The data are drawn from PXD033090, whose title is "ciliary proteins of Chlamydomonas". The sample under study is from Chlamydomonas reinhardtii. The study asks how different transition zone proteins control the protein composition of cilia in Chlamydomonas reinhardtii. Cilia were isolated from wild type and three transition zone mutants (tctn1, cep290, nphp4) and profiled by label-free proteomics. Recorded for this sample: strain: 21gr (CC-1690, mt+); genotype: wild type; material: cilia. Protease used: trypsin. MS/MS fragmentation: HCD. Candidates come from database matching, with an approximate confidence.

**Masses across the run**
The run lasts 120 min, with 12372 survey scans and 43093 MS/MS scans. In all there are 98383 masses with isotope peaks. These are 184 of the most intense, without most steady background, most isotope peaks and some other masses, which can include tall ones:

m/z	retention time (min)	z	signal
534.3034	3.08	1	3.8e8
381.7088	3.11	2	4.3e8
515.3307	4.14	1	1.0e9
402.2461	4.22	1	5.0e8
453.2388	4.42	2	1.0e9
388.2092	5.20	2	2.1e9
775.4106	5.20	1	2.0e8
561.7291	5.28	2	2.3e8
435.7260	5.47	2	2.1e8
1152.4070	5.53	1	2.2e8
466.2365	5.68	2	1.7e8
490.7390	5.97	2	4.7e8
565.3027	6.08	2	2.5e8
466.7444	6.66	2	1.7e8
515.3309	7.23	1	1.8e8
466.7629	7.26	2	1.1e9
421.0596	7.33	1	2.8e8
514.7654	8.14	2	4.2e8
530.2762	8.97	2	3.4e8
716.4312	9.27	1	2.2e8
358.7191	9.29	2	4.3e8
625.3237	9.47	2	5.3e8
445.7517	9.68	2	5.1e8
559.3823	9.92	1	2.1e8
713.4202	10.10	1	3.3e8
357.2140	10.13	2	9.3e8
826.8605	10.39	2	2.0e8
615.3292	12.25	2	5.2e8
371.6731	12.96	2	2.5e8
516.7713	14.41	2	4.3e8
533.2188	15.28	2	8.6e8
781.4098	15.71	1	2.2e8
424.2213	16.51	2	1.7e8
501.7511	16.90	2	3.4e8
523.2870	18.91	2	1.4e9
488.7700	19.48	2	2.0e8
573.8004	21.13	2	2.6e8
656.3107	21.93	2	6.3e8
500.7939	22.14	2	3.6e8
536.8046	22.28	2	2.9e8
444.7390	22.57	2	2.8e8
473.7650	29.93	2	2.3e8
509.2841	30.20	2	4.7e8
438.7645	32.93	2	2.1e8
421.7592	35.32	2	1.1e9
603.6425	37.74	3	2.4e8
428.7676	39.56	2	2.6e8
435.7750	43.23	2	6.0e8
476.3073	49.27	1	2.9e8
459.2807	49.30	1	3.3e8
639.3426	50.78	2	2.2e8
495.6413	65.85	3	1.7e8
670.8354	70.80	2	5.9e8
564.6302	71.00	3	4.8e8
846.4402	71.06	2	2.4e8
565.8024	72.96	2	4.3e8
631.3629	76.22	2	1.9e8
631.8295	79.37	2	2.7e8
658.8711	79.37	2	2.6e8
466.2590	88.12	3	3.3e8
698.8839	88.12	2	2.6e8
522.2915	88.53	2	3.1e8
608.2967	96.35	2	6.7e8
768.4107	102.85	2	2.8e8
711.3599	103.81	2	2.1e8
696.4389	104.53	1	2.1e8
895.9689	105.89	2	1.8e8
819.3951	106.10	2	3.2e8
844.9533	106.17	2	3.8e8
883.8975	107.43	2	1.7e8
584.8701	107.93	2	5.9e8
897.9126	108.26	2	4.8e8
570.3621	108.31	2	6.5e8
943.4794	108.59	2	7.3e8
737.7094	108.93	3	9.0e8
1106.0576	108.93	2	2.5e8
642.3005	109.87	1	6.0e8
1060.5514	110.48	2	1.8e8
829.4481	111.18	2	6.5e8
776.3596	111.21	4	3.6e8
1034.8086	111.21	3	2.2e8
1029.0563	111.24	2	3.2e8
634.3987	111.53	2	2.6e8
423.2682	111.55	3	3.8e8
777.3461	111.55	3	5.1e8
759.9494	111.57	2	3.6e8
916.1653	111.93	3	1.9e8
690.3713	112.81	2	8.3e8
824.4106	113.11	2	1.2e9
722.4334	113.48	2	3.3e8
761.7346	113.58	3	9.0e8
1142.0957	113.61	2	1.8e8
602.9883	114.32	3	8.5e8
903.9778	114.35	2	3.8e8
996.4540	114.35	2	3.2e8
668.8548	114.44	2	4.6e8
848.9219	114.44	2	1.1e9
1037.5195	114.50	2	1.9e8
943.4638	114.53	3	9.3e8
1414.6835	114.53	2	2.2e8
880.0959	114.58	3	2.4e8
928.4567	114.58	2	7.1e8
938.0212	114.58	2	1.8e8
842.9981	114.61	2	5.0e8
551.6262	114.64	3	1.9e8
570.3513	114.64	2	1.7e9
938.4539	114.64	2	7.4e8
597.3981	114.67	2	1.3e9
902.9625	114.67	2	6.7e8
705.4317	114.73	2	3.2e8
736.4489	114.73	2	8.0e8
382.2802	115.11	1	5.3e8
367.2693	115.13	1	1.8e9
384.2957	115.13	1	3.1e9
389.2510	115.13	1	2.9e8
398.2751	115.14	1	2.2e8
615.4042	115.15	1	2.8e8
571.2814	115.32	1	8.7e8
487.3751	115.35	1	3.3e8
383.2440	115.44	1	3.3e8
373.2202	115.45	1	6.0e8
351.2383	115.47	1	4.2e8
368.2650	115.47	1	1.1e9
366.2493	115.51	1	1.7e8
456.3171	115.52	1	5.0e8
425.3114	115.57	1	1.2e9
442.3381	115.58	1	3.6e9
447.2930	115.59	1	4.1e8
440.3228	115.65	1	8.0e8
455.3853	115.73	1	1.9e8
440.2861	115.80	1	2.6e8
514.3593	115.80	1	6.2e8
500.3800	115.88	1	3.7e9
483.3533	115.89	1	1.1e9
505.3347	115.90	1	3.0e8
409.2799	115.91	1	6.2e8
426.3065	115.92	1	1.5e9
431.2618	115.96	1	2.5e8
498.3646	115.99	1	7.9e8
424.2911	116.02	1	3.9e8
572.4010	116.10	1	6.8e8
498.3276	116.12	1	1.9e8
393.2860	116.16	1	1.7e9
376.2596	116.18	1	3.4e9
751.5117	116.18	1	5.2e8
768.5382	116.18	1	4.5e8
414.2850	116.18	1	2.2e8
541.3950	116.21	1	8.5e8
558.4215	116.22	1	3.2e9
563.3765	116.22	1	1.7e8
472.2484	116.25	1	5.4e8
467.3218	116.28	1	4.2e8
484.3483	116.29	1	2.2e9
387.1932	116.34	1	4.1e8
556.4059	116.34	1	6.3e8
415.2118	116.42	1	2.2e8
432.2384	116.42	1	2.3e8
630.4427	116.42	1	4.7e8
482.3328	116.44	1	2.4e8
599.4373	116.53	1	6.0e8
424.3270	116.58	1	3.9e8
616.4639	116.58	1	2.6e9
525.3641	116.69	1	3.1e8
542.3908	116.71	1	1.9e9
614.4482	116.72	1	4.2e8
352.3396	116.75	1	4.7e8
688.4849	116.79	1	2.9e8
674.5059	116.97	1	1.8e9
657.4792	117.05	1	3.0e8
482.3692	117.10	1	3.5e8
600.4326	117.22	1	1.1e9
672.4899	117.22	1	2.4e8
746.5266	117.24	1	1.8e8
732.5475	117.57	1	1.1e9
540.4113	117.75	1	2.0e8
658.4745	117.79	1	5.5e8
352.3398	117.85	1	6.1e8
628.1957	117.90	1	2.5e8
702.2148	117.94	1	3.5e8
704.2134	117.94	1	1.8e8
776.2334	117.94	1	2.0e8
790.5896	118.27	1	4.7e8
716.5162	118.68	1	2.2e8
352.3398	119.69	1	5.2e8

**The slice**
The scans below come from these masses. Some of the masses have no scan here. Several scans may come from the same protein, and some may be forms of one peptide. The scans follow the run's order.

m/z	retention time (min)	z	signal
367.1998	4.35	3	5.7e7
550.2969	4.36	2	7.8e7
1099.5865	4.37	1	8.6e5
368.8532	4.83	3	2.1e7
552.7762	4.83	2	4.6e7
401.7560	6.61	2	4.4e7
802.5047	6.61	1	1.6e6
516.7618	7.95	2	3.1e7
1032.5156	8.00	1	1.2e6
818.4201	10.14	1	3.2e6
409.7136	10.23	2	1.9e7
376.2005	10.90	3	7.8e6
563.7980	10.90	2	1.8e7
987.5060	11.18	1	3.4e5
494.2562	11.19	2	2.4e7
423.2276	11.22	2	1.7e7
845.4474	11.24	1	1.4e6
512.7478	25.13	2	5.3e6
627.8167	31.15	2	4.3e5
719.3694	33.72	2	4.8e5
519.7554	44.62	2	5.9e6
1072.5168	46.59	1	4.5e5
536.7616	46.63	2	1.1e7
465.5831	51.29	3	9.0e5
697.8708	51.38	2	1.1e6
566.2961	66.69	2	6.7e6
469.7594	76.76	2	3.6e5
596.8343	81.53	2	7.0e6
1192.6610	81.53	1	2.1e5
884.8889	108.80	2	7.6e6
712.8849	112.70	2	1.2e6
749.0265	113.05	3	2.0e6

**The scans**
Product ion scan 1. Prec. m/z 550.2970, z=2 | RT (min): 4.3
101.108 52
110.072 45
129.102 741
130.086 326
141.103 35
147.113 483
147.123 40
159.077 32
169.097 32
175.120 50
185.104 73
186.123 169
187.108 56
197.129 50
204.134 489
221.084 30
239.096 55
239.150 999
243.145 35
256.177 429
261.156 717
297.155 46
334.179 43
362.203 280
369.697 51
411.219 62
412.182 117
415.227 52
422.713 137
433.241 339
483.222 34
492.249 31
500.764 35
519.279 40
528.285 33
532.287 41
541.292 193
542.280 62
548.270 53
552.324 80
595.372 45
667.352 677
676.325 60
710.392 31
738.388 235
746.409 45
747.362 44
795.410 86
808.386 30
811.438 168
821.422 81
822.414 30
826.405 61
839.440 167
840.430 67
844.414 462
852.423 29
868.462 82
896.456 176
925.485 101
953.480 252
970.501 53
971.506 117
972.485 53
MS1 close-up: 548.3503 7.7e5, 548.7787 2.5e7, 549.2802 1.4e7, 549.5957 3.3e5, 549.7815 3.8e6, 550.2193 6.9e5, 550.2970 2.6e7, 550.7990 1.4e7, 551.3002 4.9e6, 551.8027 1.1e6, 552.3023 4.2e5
Candidates:
  VRPAGADATGGK - very strong
From: Outer dynein arm protein 1 (ODA1, A8JF70)
Matched peaks: immonium K 101.108, y1-H2O 129.102, y1-NH3 130.086, internal PA-CO 141.103, y1 147.113, internal TG 159.077, internal PA 169.097, y2-H2O 186.123, y2-NH3 187.108, y2 204.134, b2-NH3 239.150, y3-H2O 243.145, b2 256.177, y3 261.156, internal PAGA 297.155, b7^2+ 334.179, y4 362.203, b8^2+ 369.697, b9-H2O^2+ 411.219, internal PAGAD 412.182, y5-H2O 415.227, y10^2+ 422.713, y5 433.241, internal PAGADA 483.222, y11-NH3^2+ 492.249, y11^2+ 500.764, parent-H2O^2+ 541.292, y6 548.270, b6 552.324, b7 667.352, y8 676.325, a8 710.392, b8 738.388, y9 747.362, a9 811.438, b9-H2O 821.422, b9-NH3 822.414, y10-H2O 826.405, b9 839.440, y10 844.414, a10 868.462, b10 896.456, a11 925.485, b11 953.480

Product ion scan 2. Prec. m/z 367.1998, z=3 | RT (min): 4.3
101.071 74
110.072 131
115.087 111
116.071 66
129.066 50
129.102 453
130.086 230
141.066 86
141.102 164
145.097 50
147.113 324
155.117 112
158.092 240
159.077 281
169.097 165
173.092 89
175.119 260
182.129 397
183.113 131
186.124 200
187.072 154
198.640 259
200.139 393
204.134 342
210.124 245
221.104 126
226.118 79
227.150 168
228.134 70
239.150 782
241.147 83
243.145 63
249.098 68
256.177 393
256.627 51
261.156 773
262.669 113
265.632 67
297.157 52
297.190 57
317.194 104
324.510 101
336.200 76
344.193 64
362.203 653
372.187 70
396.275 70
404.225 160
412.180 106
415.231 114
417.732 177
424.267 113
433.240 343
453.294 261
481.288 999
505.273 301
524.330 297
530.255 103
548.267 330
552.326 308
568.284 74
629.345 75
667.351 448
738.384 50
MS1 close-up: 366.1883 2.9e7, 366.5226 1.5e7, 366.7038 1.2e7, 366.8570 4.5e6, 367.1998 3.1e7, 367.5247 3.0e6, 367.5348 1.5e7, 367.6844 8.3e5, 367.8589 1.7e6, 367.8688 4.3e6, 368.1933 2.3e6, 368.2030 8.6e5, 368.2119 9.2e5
The same neutral mass as scan 1, in a different charge state and at about the same time. Recurring here: scan 1's b7, b8, y1, y2, y3, y4, y5 and y6.
Candidates:
  VRPAGADATGGK - very strong
From: Outer dynein arm protein 1 (ODA1, A8JF70)
Matched peaks: internal AG-CO 101.071, internal AG 129.066, y1-H2O 129.102, y1-NH3 130.086, internal TG-H2O 141.066, internal PA-CO 141.102, y1 147.113, internal TG 159.077, internal PA 169.097, y4-NH3^2+ 173.092, y2-H2O 186.124, internal AD 187.072, y2 204.134, internal PAG 226.118, b2-NH3 239.150, b5^2+ 241.147, y3-H2O 243.145, b2 256.177, y3 261.156, y6-H2O^2+ 265.632, internal PAGA 297.157, b3-NH3 336.200, y4-H2O 344.193, y4 362.203, internal PAGAD 412.180, y5-H2O 415.231, b4 424.267, y5 433.240, a5 453.294, b5 481.288, a6 524.330, y6-H2O 530.255, y6 548.267, b6 552.326, b7 667.351, b8 738.384

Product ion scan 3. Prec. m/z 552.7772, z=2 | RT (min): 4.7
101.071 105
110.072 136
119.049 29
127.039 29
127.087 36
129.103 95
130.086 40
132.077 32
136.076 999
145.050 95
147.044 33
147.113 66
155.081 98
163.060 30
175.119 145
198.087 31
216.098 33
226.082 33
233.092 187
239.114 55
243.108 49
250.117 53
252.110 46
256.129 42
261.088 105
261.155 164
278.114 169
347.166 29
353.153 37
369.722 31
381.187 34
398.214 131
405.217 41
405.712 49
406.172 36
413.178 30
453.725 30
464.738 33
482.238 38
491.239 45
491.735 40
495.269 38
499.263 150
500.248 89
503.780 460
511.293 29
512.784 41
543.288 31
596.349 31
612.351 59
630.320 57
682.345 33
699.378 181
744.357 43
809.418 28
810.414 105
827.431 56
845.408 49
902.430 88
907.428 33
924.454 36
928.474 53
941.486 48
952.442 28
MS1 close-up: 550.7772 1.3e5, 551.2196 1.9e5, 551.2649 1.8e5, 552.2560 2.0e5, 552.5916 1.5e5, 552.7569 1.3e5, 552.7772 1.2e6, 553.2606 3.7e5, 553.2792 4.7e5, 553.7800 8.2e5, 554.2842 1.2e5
Candidates:
  YNQSITHNK - very strong
From: Outer dynein arm protein 1 (ODA1, A8JF70)
Matched peaks: immonium Q 101.071, immonium H 110.072, y1-H2O 129.103, y1-NH3 130.086, immonium Y 136.076, y1 147.113, internal QS-H2O 198.087, internal QS 216.098, internal TH 239.114, internal NQ 243.108, a2 250.117, internal HN 252.110, b2-NH3 261.088, y2 261.155, b2 278.114, y3-NH3 381.187, y3 398.214, y7-H2O^2+ 405.217, y7-NH3^2+ 405.712, b3 406.172, y4-NH3 482.238, y4 499.263, y5 612.351, y6 699.378, y7-NH3 810.414, y7 827.431, y8-NH3 924.454, y8 941.486

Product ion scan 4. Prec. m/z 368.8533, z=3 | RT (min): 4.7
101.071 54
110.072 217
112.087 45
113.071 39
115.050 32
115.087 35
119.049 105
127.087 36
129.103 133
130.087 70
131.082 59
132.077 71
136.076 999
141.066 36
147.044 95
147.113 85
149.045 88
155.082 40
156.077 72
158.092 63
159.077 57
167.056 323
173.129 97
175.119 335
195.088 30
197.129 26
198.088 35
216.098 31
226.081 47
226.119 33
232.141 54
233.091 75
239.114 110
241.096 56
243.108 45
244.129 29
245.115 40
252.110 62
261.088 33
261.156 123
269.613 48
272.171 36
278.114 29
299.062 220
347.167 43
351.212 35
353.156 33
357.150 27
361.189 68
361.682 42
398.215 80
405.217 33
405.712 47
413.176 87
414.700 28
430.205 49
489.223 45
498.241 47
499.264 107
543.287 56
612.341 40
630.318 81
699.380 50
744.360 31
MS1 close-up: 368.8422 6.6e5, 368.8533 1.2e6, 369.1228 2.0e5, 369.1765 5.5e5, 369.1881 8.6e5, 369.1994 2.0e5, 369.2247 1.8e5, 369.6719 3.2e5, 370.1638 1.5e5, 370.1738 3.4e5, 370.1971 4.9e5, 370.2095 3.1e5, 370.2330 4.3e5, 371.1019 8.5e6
Same neutral mass as scan 3, at another charge and at about the same time. Recurring here: that scan's b2, y1, y2, y3, y4, y5 and y6.
Candidates:
  YNQSITHNK - very strong
From: Outer dynein arm protein 1 (ODA1, A8JF70)
Matched peaks: immonium Q 101.071, immonium H 110.072, y1-H2O 129.103, y1-NH3 130.087, y2^2+ 131.082, immonium Y 136.076, y1 147.113, y2-NH3 244.129, b2-NH3 261.088, y2 261.156, b2 278.114, internal THN 353.156, y3 398.215, y7-H2O^2+ 405.217, y7-NH3^2+ 405.712, y4 499.264, y5 612.341, y6 699.380

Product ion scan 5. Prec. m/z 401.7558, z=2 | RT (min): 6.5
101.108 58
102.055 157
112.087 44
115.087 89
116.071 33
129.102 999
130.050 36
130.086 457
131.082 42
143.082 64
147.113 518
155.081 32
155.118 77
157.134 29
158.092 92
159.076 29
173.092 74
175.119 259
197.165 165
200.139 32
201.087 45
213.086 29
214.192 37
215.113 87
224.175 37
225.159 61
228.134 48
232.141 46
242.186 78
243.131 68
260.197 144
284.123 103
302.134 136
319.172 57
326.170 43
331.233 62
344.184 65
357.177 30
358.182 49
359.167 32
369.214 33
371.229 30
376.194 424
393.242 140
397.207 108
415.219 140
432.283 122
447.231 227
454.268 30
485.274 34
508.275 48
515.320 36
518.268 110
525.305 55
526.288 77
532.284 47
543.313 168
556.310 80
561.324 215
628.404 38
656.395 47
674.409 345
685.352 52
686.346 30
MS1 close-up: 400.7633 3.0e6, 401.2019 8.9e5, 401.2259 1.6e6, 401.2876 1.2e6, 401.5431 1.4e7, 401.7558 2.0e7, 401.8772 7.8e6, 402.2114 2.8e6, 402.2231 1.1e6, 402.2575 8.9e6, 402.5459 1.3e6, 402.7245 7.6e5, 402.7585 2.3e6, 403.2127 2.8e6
Candidates:
  KLETAIK - very strong
From: Outer dynein arm protein 1 (ODA1, A8JF70)
Matched peaks: a1 101.108, immonium E 102.055, y1-H2O 129.102, y1-NH3 130.086, y1 147.113, a2 214.192, b2-H2O 224.175, b2-NH3 225.159, b2 242.186, y2 260.197, internal ETA-H2O 284.123, internal ETA 302.134, internal LET-H2O 326.170, y3 331.233, internal LET 344.184, b3 371.229, parent-NH3^2+ 393.242, internal LETA 415.219, y4 432.283, b4-H2O 454.268, a5 515.320, b5-H2O 525.305, b5-NH3 526.288, b5 543.313, y5 561.324, a6 628.404, b6 656.395, y6 674.409
Looks chimeric with: KNLEAEAAGSGR [z=3] - y1 175.119, y2 232.141, y3 319.172, y4 376.194, y5 447.231, b4 485.274, y6 518.268, b5 556.310, b6 685.352

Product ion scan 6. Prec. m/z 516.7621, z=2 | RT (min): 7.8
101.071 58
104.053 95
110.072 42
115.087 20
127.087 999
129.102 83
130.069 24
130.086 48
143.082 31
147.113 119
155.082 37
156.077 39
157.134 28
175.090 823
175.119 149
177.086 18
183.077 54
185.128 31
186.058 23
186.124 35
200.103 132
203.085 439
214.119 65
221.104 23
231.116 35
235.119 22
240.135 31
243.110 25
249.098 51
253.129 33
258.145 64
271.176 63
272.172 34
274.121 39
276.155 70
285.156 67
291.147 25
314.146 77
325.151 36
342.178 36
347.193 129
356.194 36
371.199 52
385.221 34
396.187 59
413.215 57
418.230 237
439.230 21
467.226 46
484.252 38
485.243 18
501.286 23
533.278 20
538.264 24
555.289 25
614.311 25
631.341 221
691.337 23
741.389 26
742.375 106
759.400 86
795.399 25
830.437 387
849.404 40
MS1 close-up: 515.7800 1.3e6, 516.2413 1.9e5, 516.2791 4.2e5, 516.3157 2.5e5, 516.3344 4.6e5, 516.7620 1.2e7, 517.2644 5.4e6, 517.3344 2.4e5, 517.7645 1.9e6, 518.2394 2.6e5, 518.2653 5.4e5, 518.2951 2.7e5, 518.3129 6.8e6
Candidates:
  AMAQNVAAEK - very strong
From: Outer dynein arm protein 1 (ODA1, A8JF70)
Matched peaks: immonium Q 101.071, immonium M 104.053, internal AA-CO 115.087, y1-H2O 129.102, y1-NH3 130.086, internal AA 143.082, y1 147.113, a2 175.090, internal NV-CO 186.124, internal AQ 200.103, b2 203.085, internal NV 214.119, internal QN 243.110, y2-H2O 258.145, b3 274.121, y2 276.155, internal NVA 285.156, internal AQN 314.146, internal QNV 342.178, y3 347.193, internal NVAA 356.194, y7-H2O^2+ 371.199, internal AQNV 413.215, y4 418.230, y6-NH3 614.311, y6 631.341, y7-H2O 741.389, y7-NH3 742.375, y7 759.400, y8 830.437

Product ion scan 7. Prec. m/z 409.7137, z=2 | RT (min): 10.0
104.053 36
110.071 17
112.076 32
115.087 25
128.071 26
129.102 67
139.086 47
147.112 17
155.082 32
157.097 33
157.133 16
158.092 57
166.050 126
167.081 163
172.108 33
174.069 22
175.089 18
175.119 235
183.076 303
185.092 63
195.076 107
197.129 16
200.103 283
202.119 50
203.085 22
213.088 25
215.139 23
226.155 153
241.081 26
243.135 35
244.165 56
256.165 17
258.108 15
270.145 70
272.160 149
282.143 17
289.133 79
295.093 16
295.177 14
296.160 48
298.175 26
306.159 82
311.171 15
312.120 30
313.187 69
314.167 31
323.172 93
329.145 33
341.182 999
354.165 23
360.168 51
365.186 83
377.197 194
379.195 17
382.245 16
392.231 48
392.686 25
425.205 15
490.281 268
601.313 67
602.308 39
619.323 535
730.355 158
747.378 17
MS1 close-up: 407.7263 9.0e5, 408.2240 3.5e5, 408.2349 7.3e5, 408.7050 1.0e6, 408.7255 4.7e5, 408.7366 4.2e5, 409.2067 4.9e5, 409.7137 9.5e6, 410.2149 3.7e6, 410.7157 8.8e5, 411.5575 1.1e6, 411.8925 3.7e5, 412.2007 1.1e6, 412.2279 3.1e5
Candidates:
  AQELAMR - very strong
From: Outer dynein arm protein 1 (ODA1, A8JF70)
Matched peaks: immonium M 104.053, y1-NH3 158.092, a2 172.108, internal AM-CO 175.089, y1 175.119, b2-NH3 183.076, b2 200.103, internal AM 203.085, internal EL-CO 215.139, internal EL 243.135, internal QE 258.108, y2-NH3 289.133, y2 306.159, b3-NH3 312.120, b3 329.145, y3-NH3 360.168, y6-H2O^2+ 365.186, y3 377.197, b4-NH3 425.205, y4 490.281, y5-H2O 601.313, y5 619.323, y6-NH3 730.355, y6 747.378

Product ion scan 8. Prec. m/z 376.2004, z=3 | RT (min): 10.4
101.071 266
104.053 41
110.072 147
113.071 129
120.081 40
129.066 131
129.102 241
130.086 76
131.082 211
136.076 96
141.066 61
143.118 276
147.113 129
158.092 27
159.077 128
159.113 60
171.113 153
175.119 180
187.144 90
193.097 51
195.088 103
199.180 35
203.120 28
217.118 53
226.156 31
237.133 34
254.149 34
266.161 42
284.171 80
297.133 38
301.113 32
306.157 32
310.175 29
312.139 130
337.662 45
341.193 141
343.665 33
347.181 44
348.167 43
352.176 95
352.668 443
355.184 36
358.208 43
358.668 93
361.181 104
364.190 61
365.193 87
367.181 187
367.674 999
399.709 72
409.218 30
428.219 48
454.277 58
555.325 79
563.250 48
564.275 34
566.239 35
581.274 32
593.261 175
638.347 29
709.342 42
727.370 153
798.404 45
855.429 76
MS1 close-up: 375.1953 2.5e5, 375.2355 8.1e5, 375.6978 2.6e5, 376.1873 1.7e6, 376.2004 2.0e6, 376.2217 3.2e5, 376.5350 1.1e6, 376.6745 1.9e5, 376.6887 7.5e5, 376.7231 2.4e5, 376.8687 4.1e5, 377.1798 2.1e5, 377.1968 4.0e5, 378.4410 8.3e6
Candidates:
  GTLGAGDTLGHK - very strong
From: Outer dynein arm protein 1 (ODA1, A8JF70)
Matched peaks: immonium H 110.072, y1-H2O 129.102, y1-NH3 130.086, a2 131.082, b2-H2O 141.066, y1 147.113, b2 159.077, b3-H2O 254.149, y2-H2O 266.161, y2 284.171, internal GAGD 301.113, y3 341.193, y7-H2O^2+ 355.184, y7^2+ 364.190, y8^2+ 399.709, internal TLGH 409.218, y9^2+ 428.219, y4 454.277, y5 555.325, y7 727.370, y8 798.404, y9 855.429

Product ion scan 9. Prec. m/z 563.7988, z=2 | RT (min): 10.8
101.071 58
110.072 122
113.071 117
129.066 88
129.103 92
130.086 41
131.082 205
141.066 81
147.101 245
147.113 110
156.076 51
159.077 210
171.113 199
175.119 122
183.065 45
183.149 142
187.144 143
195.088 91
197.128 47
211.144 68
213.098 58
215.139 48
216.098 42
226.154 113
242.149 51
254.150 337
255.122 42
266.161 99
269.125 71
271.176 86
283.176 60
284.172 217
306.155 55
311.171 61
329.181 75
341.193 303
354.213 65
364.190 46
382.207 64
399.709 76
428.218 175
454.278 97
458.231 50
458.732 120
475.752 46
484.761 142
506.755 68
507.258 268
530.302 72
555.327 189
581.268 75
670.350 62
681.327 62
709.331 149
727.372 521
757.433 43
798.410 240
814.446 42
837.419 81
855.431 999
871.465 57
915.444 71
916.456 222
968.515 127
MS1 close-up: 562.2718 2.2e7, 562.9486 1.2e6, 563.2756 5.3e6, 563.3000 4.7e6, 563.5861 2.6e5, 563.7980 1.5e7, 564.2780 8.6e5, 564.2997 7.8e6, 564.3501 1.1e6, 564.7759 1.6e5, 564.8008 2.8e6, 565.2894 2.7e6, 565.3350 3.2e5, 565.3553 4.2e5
Same neutral mass as scan 8, in a different charge state and at about the same time. Recurring here: that scan's y4, y5, y7, y7^2+, y8, y8^2+, y9 and y9^2+.
Candidates:
  GTLGAGDTLGHK - very strong
From: Outer dynein arm protein 1 (ODA1, A8JF70)
Matched peaks: internal GA-CO 101.071, immonium H 110.072, internal GA 129.066, y1-H2O 129.103, y1-NH3 130.086, a2 131.082, b2-H2O 141.066, y1 147.113, b2 159.077, internal LG 171.113, internal TL-CO 187.144, internal GH 195.088, internal TL-H2O 197.128, internal TL 215.139, internal LGA 242.149, b3-H2O 254.150, y2-H2O 266.161, y2 284.172, b4-H2O 311.171, b4 329.181, y3 341.193, y7^2+ 364.190, b5-H2O 382.207, y8^2+ 399.709, y9^2+ 428.218, y4 454.278, y10-H2O^2+ 475.752, y10^2+ 484.761, y5 555.327, y6 670.350, y7 727.372, y8 798.410, y9-H2O 837.419, y9 855.431, y10 968.515

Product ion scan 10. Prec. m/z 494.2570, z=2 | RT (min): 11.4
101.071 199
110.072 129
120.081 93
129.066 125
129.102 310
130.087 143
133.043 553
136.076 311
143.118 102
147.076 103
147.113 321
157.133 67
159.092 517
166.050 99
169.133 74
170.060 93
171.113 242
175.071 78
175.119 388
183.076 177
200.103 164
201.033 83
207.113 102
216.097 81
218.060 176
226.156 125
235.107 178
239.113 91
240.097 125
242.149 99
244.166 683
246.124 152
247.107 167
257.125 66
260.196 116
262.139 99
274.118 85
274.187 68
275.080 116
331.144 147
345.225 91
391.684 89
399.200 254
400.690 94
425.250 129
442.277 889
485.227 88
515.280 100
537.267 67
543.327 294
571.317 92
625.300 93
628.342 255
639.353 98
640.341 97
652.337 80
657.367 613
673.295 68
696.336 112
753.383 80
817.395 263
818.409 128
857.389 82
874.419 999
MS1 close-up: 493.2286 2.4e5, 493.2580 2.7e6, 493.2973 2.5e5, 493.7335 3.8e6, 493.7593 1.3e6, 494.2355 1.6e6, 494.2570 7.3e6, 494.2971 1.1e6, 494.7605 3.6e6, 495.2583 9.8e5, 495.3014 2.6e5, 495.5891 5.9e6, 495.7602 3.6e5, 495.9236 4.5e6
Candidates:
  IGC[+57.0215]NTPAVR - very strong
From: Outer dynein arm protein 1 (ODA1, A8JF70)
Matched peaks: immonium C(cam) 133.043, a2 143.118, b2 171.113, y1 175.119, y2 274.187, b3 331.144, y3 345.225, y7-NH3^2+ 400.690, y4-NH3 425.250, y4 442.277, y5 543.327, y6-H2O 639.353, y6-NH3 640.341, y6 657.367, y7 817.395, y8-NH3 857.389, y8 874.419

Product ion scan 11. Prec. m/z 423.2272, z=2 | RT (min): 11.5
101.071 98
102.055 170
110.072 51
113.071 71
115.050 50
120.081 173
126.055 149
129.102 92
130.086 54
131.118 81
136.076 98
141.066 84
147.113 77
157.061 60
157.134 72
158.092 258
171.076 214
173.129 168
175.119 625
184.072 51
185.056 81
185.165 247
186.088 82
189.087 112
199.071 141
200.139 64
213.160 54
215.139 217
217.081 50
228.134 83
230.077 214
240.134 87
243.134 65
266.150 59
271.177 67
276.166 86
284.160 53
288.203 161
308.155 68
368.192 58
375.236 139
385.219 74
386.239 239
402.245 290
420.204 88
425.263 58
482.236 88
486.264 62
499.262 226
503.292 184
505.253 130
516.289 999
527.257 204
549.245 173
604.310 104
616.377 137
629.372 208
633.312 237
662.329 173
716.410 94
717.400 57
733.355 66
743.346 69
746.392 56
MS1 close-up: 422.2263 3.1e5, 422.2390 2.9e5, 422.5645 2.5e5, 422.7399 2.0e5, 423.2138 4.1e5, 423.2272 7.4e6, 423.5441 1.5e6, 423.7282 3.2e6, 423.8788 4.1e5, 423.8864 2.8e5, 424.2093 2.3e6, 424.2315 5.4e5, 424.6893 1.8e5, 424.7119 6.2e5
Candidates:
  ESINNLR - very strong
From: Outer dynein arm protein 1 (ODA1, A8JF70)
Matched peaks: a1 102.055, y1-NH3 158.092, y1 175.119, a2 189.087, b2-H2O 199.071, b2 217.081, y2-NH3 271.177, y2 288.203, y3-NH3 385.219, y3 402.245, y4-NH3 499.262, y4 516.289, y5 629.372, y6 716.410

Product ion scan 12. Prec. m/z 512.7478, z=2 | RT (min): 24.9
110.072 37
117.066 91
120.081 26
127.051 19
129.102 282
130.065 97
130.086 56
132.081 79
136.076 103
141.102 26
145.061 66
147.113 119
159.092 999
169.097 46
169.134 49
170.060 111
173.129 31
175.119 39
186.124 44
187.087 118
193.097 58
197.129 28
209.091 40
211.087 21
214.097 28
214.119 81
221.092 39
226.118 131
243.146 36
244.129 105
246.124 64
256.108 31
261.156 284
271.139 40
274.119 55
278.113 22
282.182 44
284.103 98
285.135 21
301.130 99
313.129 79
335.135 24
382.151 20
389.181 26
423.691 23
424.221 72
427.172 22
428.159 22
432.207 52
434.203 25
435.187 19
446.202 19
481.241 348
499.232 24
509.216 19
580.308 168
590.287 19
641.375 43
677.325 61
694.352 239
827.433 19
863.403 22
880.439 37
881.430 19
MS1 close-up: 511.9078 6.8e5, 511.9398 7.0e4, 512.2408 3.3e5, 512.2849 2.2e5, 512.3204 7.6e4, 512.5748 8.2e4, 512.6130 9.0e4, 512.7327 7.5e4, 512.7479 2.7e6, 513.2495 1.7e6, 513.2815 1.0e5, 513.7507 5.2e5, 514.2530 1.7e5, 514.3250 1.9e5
Candidates:
  GSWNVGYNK - very strong
From: Outer dynein arm protein 1 (ODA1, A8JF70)
Matched peaks: a2 117.066, b2-H2O 127.051, y1-H2O 129.102, y1-NH3 130.086, immonium Y 136.076, b2 145.061, y1 147.113, immonium W 159.092, internal NV-CO 186.124, internal GY-CO 193.097, internal NV 214.119, internal GY 221.092, y2-H2O 243.146, y2-NH3 244.129, internal SW-CO 246.124, internal SW-H2O 256.108, y2 261.156, internal NVG 271.139, internal SW 274.119, internal YN 278.113, internal WN 301.130, b3-H2O 313.129, internal GYN 335.135, y3 424.221, b4-H2O 427.172, b4-NH3 428.159, y7-NH3^2+ 432.207, internal NVGY 434.203, y4 481.241, y5 580.308, y6-NH3 677.325, y6 694.352, y7-NH3 863.403, y7 880.439

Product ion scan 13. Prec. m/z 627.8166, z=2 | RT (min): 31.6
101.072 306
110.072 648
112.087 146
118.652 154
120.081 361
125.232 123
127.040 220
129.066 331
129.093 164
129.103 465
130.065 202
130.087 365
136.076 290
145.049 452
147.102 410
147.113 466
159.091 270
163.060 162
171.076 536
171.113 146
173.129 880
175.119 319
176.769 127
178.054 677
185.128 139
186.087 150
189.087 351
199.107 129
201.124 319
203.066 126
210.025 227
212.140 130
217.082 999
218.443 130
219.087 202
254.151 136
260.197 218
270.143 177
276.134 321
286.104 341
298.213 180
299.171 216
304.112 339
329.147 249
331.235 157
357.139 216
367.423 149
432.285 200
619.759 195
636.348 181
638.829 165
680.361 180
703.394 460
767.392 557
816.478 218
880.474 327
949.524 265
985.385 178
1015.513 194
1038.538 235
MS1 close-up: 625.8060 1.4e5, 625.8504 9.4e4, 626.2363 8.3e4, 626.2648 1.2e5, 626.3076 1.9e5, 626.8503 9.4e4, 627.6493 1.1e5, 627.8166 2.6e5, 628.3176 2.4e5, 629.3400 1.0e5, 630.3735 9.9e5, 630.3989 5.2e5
Candidates:
  TDSALSM[+15.9949]TTALK - very strong
From: Outer dynein arm protein 1 (ODA1, A8JF70)
Matched peaks: y1-H2O 129.103, y1-NH3 130.087, y1 147.113, a2 189.087, b2 217.082, y2 260.197, b3-H2O 286.104, b3 304.112, y3 331.235, b4-H2O 357.139, y4 432.285, y6 680.361, y7-CH4SO 703.394, y7 767.392, y8-CH4SO 816.478, y8 880.474, y10 1038.538

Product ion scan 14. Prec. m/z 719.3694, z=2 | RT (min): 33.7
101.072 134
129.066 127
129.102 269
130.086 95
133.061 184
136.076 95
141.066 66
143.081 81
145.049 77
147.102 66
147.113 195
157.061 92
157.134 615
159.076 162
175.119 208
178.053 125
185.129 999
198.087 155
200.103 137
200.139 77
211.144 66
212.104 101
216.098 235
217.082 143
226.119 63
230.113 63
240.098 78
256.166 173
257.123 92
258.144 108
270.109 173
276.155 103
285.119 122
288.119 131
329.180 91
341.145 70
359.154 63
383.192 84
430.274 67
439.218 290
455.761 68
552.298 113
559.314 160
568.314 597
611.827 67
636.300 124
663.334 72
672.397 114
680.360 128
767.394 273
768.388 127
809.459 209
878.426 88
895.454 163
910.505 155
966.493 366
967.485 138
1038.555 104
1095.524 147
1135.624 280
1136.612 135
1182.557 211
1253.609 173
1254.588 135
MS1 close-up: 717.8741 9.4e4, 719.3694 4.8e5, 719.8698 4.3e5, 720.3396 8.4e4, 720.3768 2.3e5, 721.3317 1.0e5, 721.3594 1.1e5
Candidates:
  LAASEAQSQLYEK - very strong
From: Outer dynein arm protein 1 (ODA1, A8JF70)
Matched peaks: immonium Q 101.072, y1-H2O 129.102, y1-NH3 130.086, immonium Y 136.076, internal AS-H2O 141.066, internal AA 143.081, y1 147.113, a2 157.134, internal AS 159.076, b2 185.129, internal QS-H2O 198.087, internal AQ 200.103, internal AAS-H2O 212.104, internal QS 216.098, internal SE 217.082, internal AAS 230.113, b3 256.166, y2-H2O 258.144, internal ASE-H2O 270.109, y2 276.155, internal ASE 288.119, internal SQL 329.180, internal AASE 359.154, y3 439.218, y4 552.298, y5-NH3 663.334, y5 680.360, y6 767.394, y7-NH3 878.426, y7 895.454, y8 966.493, y9 1095.524, y10 1182.557, y11 1253.609

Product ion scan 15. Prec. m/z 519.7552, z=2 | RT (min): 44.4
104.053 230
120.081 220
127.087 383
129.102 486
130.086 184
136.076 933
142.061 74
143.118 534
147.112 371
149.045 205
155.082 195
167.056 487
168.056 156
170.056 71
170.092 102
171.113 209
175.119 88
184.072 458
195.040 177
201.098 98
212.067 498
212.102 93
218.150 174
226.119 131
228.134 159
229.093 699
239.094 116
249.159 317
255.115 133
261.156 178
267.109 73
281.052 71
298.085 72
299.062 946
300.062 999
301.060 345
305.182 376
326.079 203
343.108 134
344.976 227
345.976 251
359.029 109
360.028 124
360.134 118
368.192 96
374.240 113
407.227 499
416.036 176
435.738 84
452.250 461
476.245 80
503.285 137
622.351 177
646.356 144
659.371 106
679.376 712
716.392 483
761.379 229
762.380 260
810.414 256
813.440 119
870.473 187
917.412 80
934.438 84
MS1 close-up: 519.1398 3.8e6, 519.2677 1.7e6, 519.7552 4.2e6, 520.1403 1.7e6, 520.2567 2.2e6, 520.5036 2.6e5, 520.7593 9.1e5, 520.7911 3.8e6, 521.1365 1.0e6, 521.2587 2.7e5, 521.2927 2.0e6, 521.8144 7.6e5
Candidates:
  NNMGGIFSAK - very strong
From: Outer dynein arm protein 1 (ODA1, A8JF70)
Matched peaks: immonium M 104.053, immonium F 120.081, y1-H2O 129.102, y1-NH3 130.086, y1 147.112, a2 201.098, b2-NH3 212.067, y2 218.150, internal GGI 228.134, b2 229.093, y3 305.182, b3-NH3 343.108, b3 360.134, y4 452.250, y6 622.351, y7 679.376, y8 810.414

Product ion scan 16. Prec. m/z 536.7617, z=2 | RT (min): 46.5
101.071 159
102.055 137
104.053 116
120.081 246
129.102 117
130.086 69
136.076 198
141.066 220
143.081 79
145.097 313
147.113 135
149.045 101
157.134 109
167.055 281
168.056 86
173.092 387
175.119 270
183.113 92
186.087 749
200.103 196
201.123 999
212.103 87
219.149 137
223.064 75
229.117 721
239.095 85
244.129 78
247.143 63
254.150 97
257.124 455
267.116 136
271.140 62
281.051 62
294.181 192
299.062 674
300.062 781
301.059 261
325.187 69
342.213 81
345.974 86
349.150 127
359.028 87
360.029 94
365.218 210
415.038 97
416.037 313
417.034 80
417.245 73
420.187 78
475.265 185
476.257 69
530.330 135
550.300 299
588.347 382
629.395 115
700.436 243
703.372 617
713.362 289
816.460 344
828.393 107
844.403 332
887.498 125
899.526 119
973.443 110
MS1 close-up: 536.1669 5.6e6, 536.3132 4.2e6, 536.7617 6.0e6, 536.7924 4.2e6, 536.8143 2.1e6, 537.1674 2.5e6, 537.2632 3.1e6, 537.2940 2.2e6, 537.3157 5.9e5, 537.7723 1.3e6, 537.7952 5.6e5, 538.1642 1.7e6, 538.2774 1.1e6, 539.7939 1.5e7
Candidates:
  VEMYGQAFK - very strong
From: Outer dynein arm protein 1 (ODA1, A8JF70)
Matched peaks: immonium Q 101.071, immonium E 102.055, immonium M 104.053, immonium F 120.081, y1-H2O 129.102, y1-NH3 130.086, immonium Y 136.076, y1 147.113, a2 201.123, b2 229.117, y4^2+ 247.143, internal GQA 257.124, y2 294.181, internal YGQ 349.150, y3 365.218, internal YGQA 420.187, y4-H2O 475.265, y5 550.300, y6 713.362, y7 844.403, y8 973.443

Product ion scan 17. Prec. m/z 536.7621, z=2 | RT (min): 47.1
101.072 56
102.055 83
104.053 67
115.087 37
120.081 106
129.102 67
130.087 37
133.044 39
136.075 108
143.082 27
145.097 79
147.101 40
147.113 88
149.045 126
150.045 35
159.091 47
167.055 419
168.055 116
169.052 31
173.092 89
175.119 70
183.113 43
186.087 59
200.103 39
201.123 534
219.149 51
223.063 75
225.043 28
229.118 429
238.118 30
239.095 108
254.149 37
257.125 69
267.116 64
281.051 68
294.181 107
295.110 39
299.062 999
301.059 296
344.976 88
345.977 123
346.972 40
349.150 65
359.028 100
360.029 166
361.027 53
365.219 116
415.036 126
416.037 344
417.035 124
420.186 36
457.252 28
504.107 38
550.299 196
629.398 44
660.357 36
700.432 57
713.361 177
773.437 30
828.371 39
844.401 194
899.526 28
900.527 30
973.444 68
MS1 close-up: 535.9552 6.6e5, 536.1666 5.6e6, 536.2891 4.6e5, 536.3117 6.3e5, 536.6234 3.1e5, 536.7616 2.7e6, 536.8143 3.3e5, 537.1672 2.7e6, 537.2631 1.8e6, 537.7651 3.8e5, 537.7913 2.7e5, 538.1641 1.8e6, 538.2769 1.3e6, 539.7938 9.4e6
The same precursor as scan 16. Shared peaks include that scan's b2, y1, y2, y3, y5, y6, y7 and y8.
Candidates:
  VEMYGQAFK - very strong
From: Outer dynein arm protein 1 (ODA1, A8JF70)
Matched peaks: immonium Q 101.072, immonium E 102.055, immonium M 104.053, immonium F 120.081, y1-H2O 129.102, y1-NH3 130.087, immonium Y 136.075, y1 147.113, a2 201.123, b2 229.118, internal GQA 257.125, y2 294.181, internal YGQ 349.150, y3 365.219, internal YGQA 420.186, y5 550.299, y6 713.361, y7 844.401, y8 973.444

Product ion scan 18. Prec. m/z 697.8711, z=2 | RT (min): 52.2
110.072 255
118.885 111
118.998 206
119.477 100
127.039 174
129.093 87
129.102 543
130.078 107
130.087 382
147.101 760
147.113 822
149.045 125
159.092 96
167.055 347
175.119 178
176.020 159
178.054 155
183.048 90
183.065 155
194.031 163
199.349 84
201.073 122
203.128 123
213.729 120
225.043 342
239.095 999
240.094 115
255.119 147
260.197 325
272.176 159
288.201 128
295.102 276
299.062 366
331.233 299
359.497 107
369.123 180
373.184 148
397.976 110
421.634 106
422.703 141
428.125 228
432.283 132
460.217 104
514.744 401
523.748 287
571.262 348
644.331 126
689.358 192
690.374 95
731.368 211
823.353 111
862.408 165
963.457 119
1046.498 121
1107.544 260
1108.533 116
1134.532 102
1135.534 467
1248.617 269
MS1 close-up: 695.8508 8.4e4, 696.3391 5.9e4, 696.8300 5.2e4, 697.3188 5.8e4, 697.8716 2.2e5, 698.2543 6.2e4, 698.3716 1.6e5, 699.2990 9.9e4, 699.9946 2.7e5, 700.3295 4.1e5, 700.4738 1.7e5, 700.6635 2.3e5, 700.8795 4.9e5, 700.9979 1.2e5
Compared with scan 13, this peptide measures about 140.11 Da heavier. Shared peaks include that scan's y1, y2, y3 and y4.
Candidates:
  RTDSALSMTTALK - very strong
From: Outer dynein arm protein 1 (ODA1, A8JF70)
Matched peaks: y1-H2O 129.102, y1-NH3 130.087, y1 147.113, y2 260.197, y3 331.233, b3 373.184, b8-H2O^2+ 422.703, y4 432.283, b4 460.217, b10-H2O^2+ 523.748, b6 644.331, parent-NH3^2+ 689.358, b7 731.368, b8 862.408, b9 963.457, b10-H2O 1046.498, a11 1107.544, b11 1135.534, b12 1248.617

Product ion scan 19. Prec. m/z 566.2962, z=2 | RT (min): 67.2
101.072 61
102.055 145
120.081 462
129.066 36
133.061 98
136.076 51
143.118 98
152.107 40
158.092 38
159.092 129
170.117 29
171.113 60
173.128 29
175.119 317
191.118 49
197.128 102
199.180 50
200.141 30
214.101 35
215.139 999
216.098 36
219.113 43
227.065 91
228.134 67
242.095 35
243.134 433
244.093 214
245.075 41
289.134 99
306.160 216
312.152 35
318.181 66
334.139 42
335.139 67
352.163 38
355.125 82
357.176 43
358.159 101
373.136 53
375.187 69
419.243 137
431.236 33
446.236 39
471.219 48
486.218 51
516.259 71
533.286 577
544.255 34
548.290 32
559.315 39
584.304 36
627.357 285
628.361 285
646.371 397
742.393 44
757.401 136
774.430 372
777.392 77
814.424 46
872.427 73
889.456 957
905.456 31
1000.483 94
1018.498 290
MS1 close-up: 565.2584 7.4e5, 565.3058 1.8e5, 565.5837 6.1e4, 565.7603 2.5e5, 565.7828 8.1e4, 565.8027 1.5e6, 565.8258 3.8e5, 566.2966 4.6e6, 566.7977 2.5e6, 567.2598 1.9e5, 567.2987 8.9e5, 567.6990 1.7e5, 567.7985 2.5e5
Candidates:
  LEDQINIMR - very strong
From: Outer dynein arm protein 1 (ODA1, A8JF70)
Matched peaks: immonium Q 101.072, immonium E 102.055, y1-NH3 158.092, y1 175.119, internal IN-CO 200.141, a2 215.139, internal DQ-CO 216.098, internal ED-H2O 227.065, internal IN 228.134, b2 243.134, internal DQ 244.093, internal ED 245.075, y2-NH3 289.134, y2 306.160, internal EDQ-H2O 355.125, internal DQI 357.176, b3 358.159, internal EDQ 373.136, y3 419.243, internal DQIN 471.219, b4 486.218, y4-NH3 516.259, y4 533.286, y5 646.371, y6-NH3 757.401, y6 774.430, y7-NH3 872.427, y7 889.456, y8-H2O 1000.483, y8 1018.498

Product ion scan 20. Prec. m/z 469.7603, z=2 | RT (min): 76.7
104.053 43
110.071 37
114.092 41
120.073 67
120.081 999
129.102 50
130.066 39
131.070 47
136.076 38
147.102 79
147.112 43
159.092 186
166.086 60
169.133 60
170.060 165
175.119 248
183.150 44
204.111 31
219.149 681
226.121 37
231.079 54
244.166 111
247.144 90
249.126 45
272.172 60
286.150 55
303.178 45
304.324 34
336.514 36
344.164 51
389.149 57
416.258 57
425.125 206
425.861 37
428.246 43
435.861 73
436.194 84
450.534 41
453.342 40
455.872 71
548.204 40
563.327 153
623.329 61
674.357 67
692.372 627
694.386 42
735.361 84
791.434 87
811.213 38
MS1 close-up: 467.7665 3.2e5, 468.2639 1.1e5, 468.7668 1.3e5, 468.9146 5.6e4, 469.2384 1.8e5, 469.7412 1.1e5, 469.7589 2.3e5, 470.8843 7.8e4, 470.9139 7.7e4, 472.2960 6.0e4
Candidates:
  FVEFLQR - very strong
From: Importin subunit alpha (CHLRE_04g215850v5, A8J9Q1)
Matched peaks: immonium F 120.081, y1 175.119, a2 219.149, b2 247.144, y2-NH3 286.150, y2 303.178, y3 416.258, y4 563.327, y5-H2O 674.357, y5 692.372, y6 791.434

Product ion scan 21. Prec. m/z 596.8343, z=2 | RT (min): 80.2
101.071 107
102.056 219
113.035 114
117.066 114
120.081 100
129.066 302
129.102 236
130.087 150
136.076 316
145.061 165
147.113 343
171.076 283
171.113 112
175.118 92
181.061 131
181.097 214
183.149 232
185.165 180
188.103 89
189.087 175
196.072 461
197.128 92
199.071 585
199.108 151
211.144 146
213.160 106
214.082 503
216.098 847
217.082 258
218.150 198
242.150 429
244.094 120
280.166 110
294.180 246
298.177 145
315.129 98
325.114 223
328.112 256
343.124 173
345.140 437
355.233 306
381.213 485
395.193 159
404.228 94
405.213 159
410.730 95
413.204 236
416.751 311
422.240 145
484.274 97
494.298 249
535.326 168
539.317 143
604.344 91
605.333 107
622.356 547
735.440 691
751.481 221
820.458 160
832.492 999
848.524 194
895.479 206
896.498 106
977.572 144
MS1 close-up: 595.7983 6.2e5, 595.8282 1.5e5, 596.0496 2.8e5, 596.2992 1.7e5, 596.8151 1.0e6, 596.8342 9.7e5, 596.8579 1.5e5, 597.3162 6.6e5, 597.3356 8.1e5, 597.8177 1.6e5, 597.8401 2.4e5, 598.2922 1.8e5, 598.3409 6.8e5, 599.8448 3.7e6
Candidates:
  TNEILQIYAK - very strong
From: Outer dynein arm protein 1 (ODA1, A8JF70)
Matched peaks: immonium Q 101.071, immonium E 102.056, y1-H2O 129.102, y1-NH3 130.087, immonium Y 136.076, y1 147.113, a2 188.103, b2-NH3 199.071, b2 216.098, y2 218.150, b3-NH3 328.112, b3 345.140, internal ILQ 355.233, y3 381.213, internal QIY 405.213, internal EILQ 484.274, y4 494.298, y5-NH3 605.333, y5 622.356, y6 735.440, y7 848.524, y8 977.572

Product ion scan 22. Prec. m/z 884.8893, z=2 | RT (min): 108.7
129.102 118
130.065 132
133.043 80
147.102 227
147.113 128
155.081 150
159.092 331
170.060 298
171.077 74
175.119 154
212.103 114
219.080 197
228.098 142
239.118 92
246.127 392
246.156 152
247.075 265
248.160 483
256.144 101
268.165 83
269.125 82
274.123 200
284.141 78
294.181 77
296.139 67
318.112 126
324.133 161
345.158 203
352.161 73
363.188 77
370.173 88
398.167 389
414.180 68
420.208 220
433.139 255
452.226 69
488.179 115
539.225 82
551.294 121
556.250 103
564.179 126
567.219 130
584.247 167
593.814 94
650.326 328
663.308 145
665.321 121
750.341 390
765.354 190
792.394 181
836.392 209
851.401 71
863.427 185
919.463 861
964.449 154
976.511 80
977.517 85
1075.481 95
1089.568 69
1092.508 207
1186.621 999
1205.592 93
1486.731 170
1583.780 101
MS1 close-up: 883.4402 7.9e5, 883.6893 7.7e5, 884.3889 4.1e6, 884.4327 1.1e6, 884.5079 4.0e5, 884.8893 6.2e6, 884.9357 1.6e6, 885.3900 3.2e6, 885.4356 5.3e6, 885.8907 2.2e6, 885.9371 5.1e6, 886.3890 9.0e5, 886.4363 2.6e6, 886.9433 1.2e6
Candidates:
  DMADMIQQAN[+0.9840]GAFEAR - very strong
From: Outer dynein arm protein 1 (ODA1, A8JF70)
Matched peaks: y1 175.119, a2 219.080, y2 246.156, b2 247.075, b3 318.112, b4 433.139, b5 564.179, y6 650.326, y7 765.354, y8 836.392, y9 964.449, y10-NH3 1075.481, y10 1092.508, y11 1205.592

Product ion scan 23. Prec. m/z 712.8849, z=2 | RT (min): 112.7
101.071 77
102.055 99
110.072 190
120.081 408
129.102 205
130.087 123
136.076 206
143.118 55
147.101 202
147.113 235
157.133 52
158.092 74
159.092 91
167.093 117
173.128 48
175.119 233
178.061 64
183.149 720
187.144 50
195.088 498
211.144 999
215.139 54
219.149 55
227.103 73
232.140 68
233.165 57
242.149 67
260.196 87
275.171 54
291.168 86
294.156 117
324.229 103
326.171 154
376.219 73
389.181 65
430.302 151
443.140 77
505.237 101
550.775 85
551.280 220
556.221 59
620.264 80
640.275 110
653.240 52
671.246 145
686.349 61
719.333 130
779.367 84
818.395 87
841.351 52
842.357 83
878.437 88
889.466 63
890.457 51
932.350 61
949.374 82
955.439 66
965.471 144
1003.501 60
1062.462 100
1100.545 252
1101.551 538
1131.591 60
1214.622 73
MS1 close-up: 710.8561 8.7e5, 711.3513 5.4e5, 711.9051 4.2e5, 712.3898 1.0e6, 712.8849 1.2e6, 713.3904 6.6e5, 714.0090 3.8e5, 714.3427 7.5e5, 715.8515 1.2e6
Candidates:
  GHVELWDVLTGAK - strong
From: Uncharacterized protein (CHLRE_13g583250v5, A0A2K3D0I6)
Matched peaks: immonium E 102.055, immonium H 110.072, y1-H2O 129.102, y1-NH3 130.087, y1 147.113, immonium W 159.092, a2 167.093, b2 195.088, y3 275.171, b3 294.156, y4 376.219

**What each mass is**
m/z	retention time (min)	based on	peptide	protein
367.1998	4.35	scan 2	VRPAGADATGGK	ODA1
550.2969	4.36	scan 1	VRPAGADATGGK	ODA1
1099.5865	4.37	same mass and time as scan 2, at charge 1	VRPAGADATGGK	ODA1
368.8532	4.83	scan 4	YNQSITHNK	ODA1
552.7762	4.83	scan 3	YNQSITHNK	ODA1
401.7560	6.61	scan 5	KLETAIK	ODA1
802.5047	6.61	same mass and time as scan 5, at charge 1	KLETAIK	ODA1
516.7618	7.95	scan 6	AMAQNVAAEK	ODA1
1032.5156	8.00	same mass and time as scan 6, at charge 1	AMAQNVAAEK	ODA1
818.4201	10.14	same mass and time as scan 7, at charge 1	AQELAMR	ODA1
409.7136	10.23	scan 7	AQELAMR	ODA1
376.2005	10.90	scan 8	GTLGAGDTLGHK	ODA1
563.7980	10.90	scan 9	GTLGAGDTLGHK	ODA1
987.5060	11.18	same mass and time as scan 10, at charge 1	IGC[+57.0215]NTPAVR	ODA1
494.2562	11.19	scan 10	IGC[+57.0215]NTPAVR	ODA1
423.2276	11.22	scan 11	ESINNLR	ODA1
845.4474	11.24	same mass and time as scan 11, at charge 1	ESINNLR	ODA1
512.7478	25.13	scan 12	GSWNVGYNK	ODA1
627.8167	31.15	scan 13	TDSALSM[+15.9949]TTALK	ODA1
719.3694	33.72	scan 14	LAASEAQSQLYEK	ODA1
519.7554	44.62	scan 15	NNMGGIFSAK	ODA1
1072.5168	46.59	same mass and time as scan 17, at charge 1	VEMYGQAFK	ODA1
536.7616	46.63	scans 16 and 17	VEMYGQAFK	ODA1
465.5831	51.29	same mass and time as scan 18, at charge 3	RTDSALSMTTALK	ODA1
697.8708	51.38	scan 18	RTDSALSMTTALK	ODA1
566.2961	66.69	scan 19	LEDQINIMR	ODA1
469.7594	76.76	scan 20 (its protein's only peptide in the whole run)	FVEFLQR	Importin subunit alpha (A8J9Q1) (rests on one peptide)
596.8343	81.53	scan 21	TNEILQIYAK	ODA1
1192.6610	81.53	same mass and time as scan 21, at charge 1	TNEILQIYAK	ODA1
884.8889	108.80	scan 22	DMADMIQQAN[+0.9840]GAFEAR	ODA1
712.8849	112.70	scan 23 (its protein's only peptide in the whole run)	GHVELWDVLTGAK	Uncharacterized protein (A0A2K3D0I6) (rests on one peptide)
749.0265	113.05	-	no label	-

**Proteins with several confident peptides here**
- Scans 1, 2, 3, 4, 5, 6, 7, 8, 9, 10, 11, 12, 13, 14, 15, 16, 17, 18, 19, 21 and 22: 17 peptides of Outer dynein arm protein 1 (ODA1, A8JF70). These scans cover residues 19-30, 113-122, 146-154, 158-164, 187-202, 246-252, 277-304, 346-354, 382-407, 417-425, 449-458 and 527-545 of its 552 residues.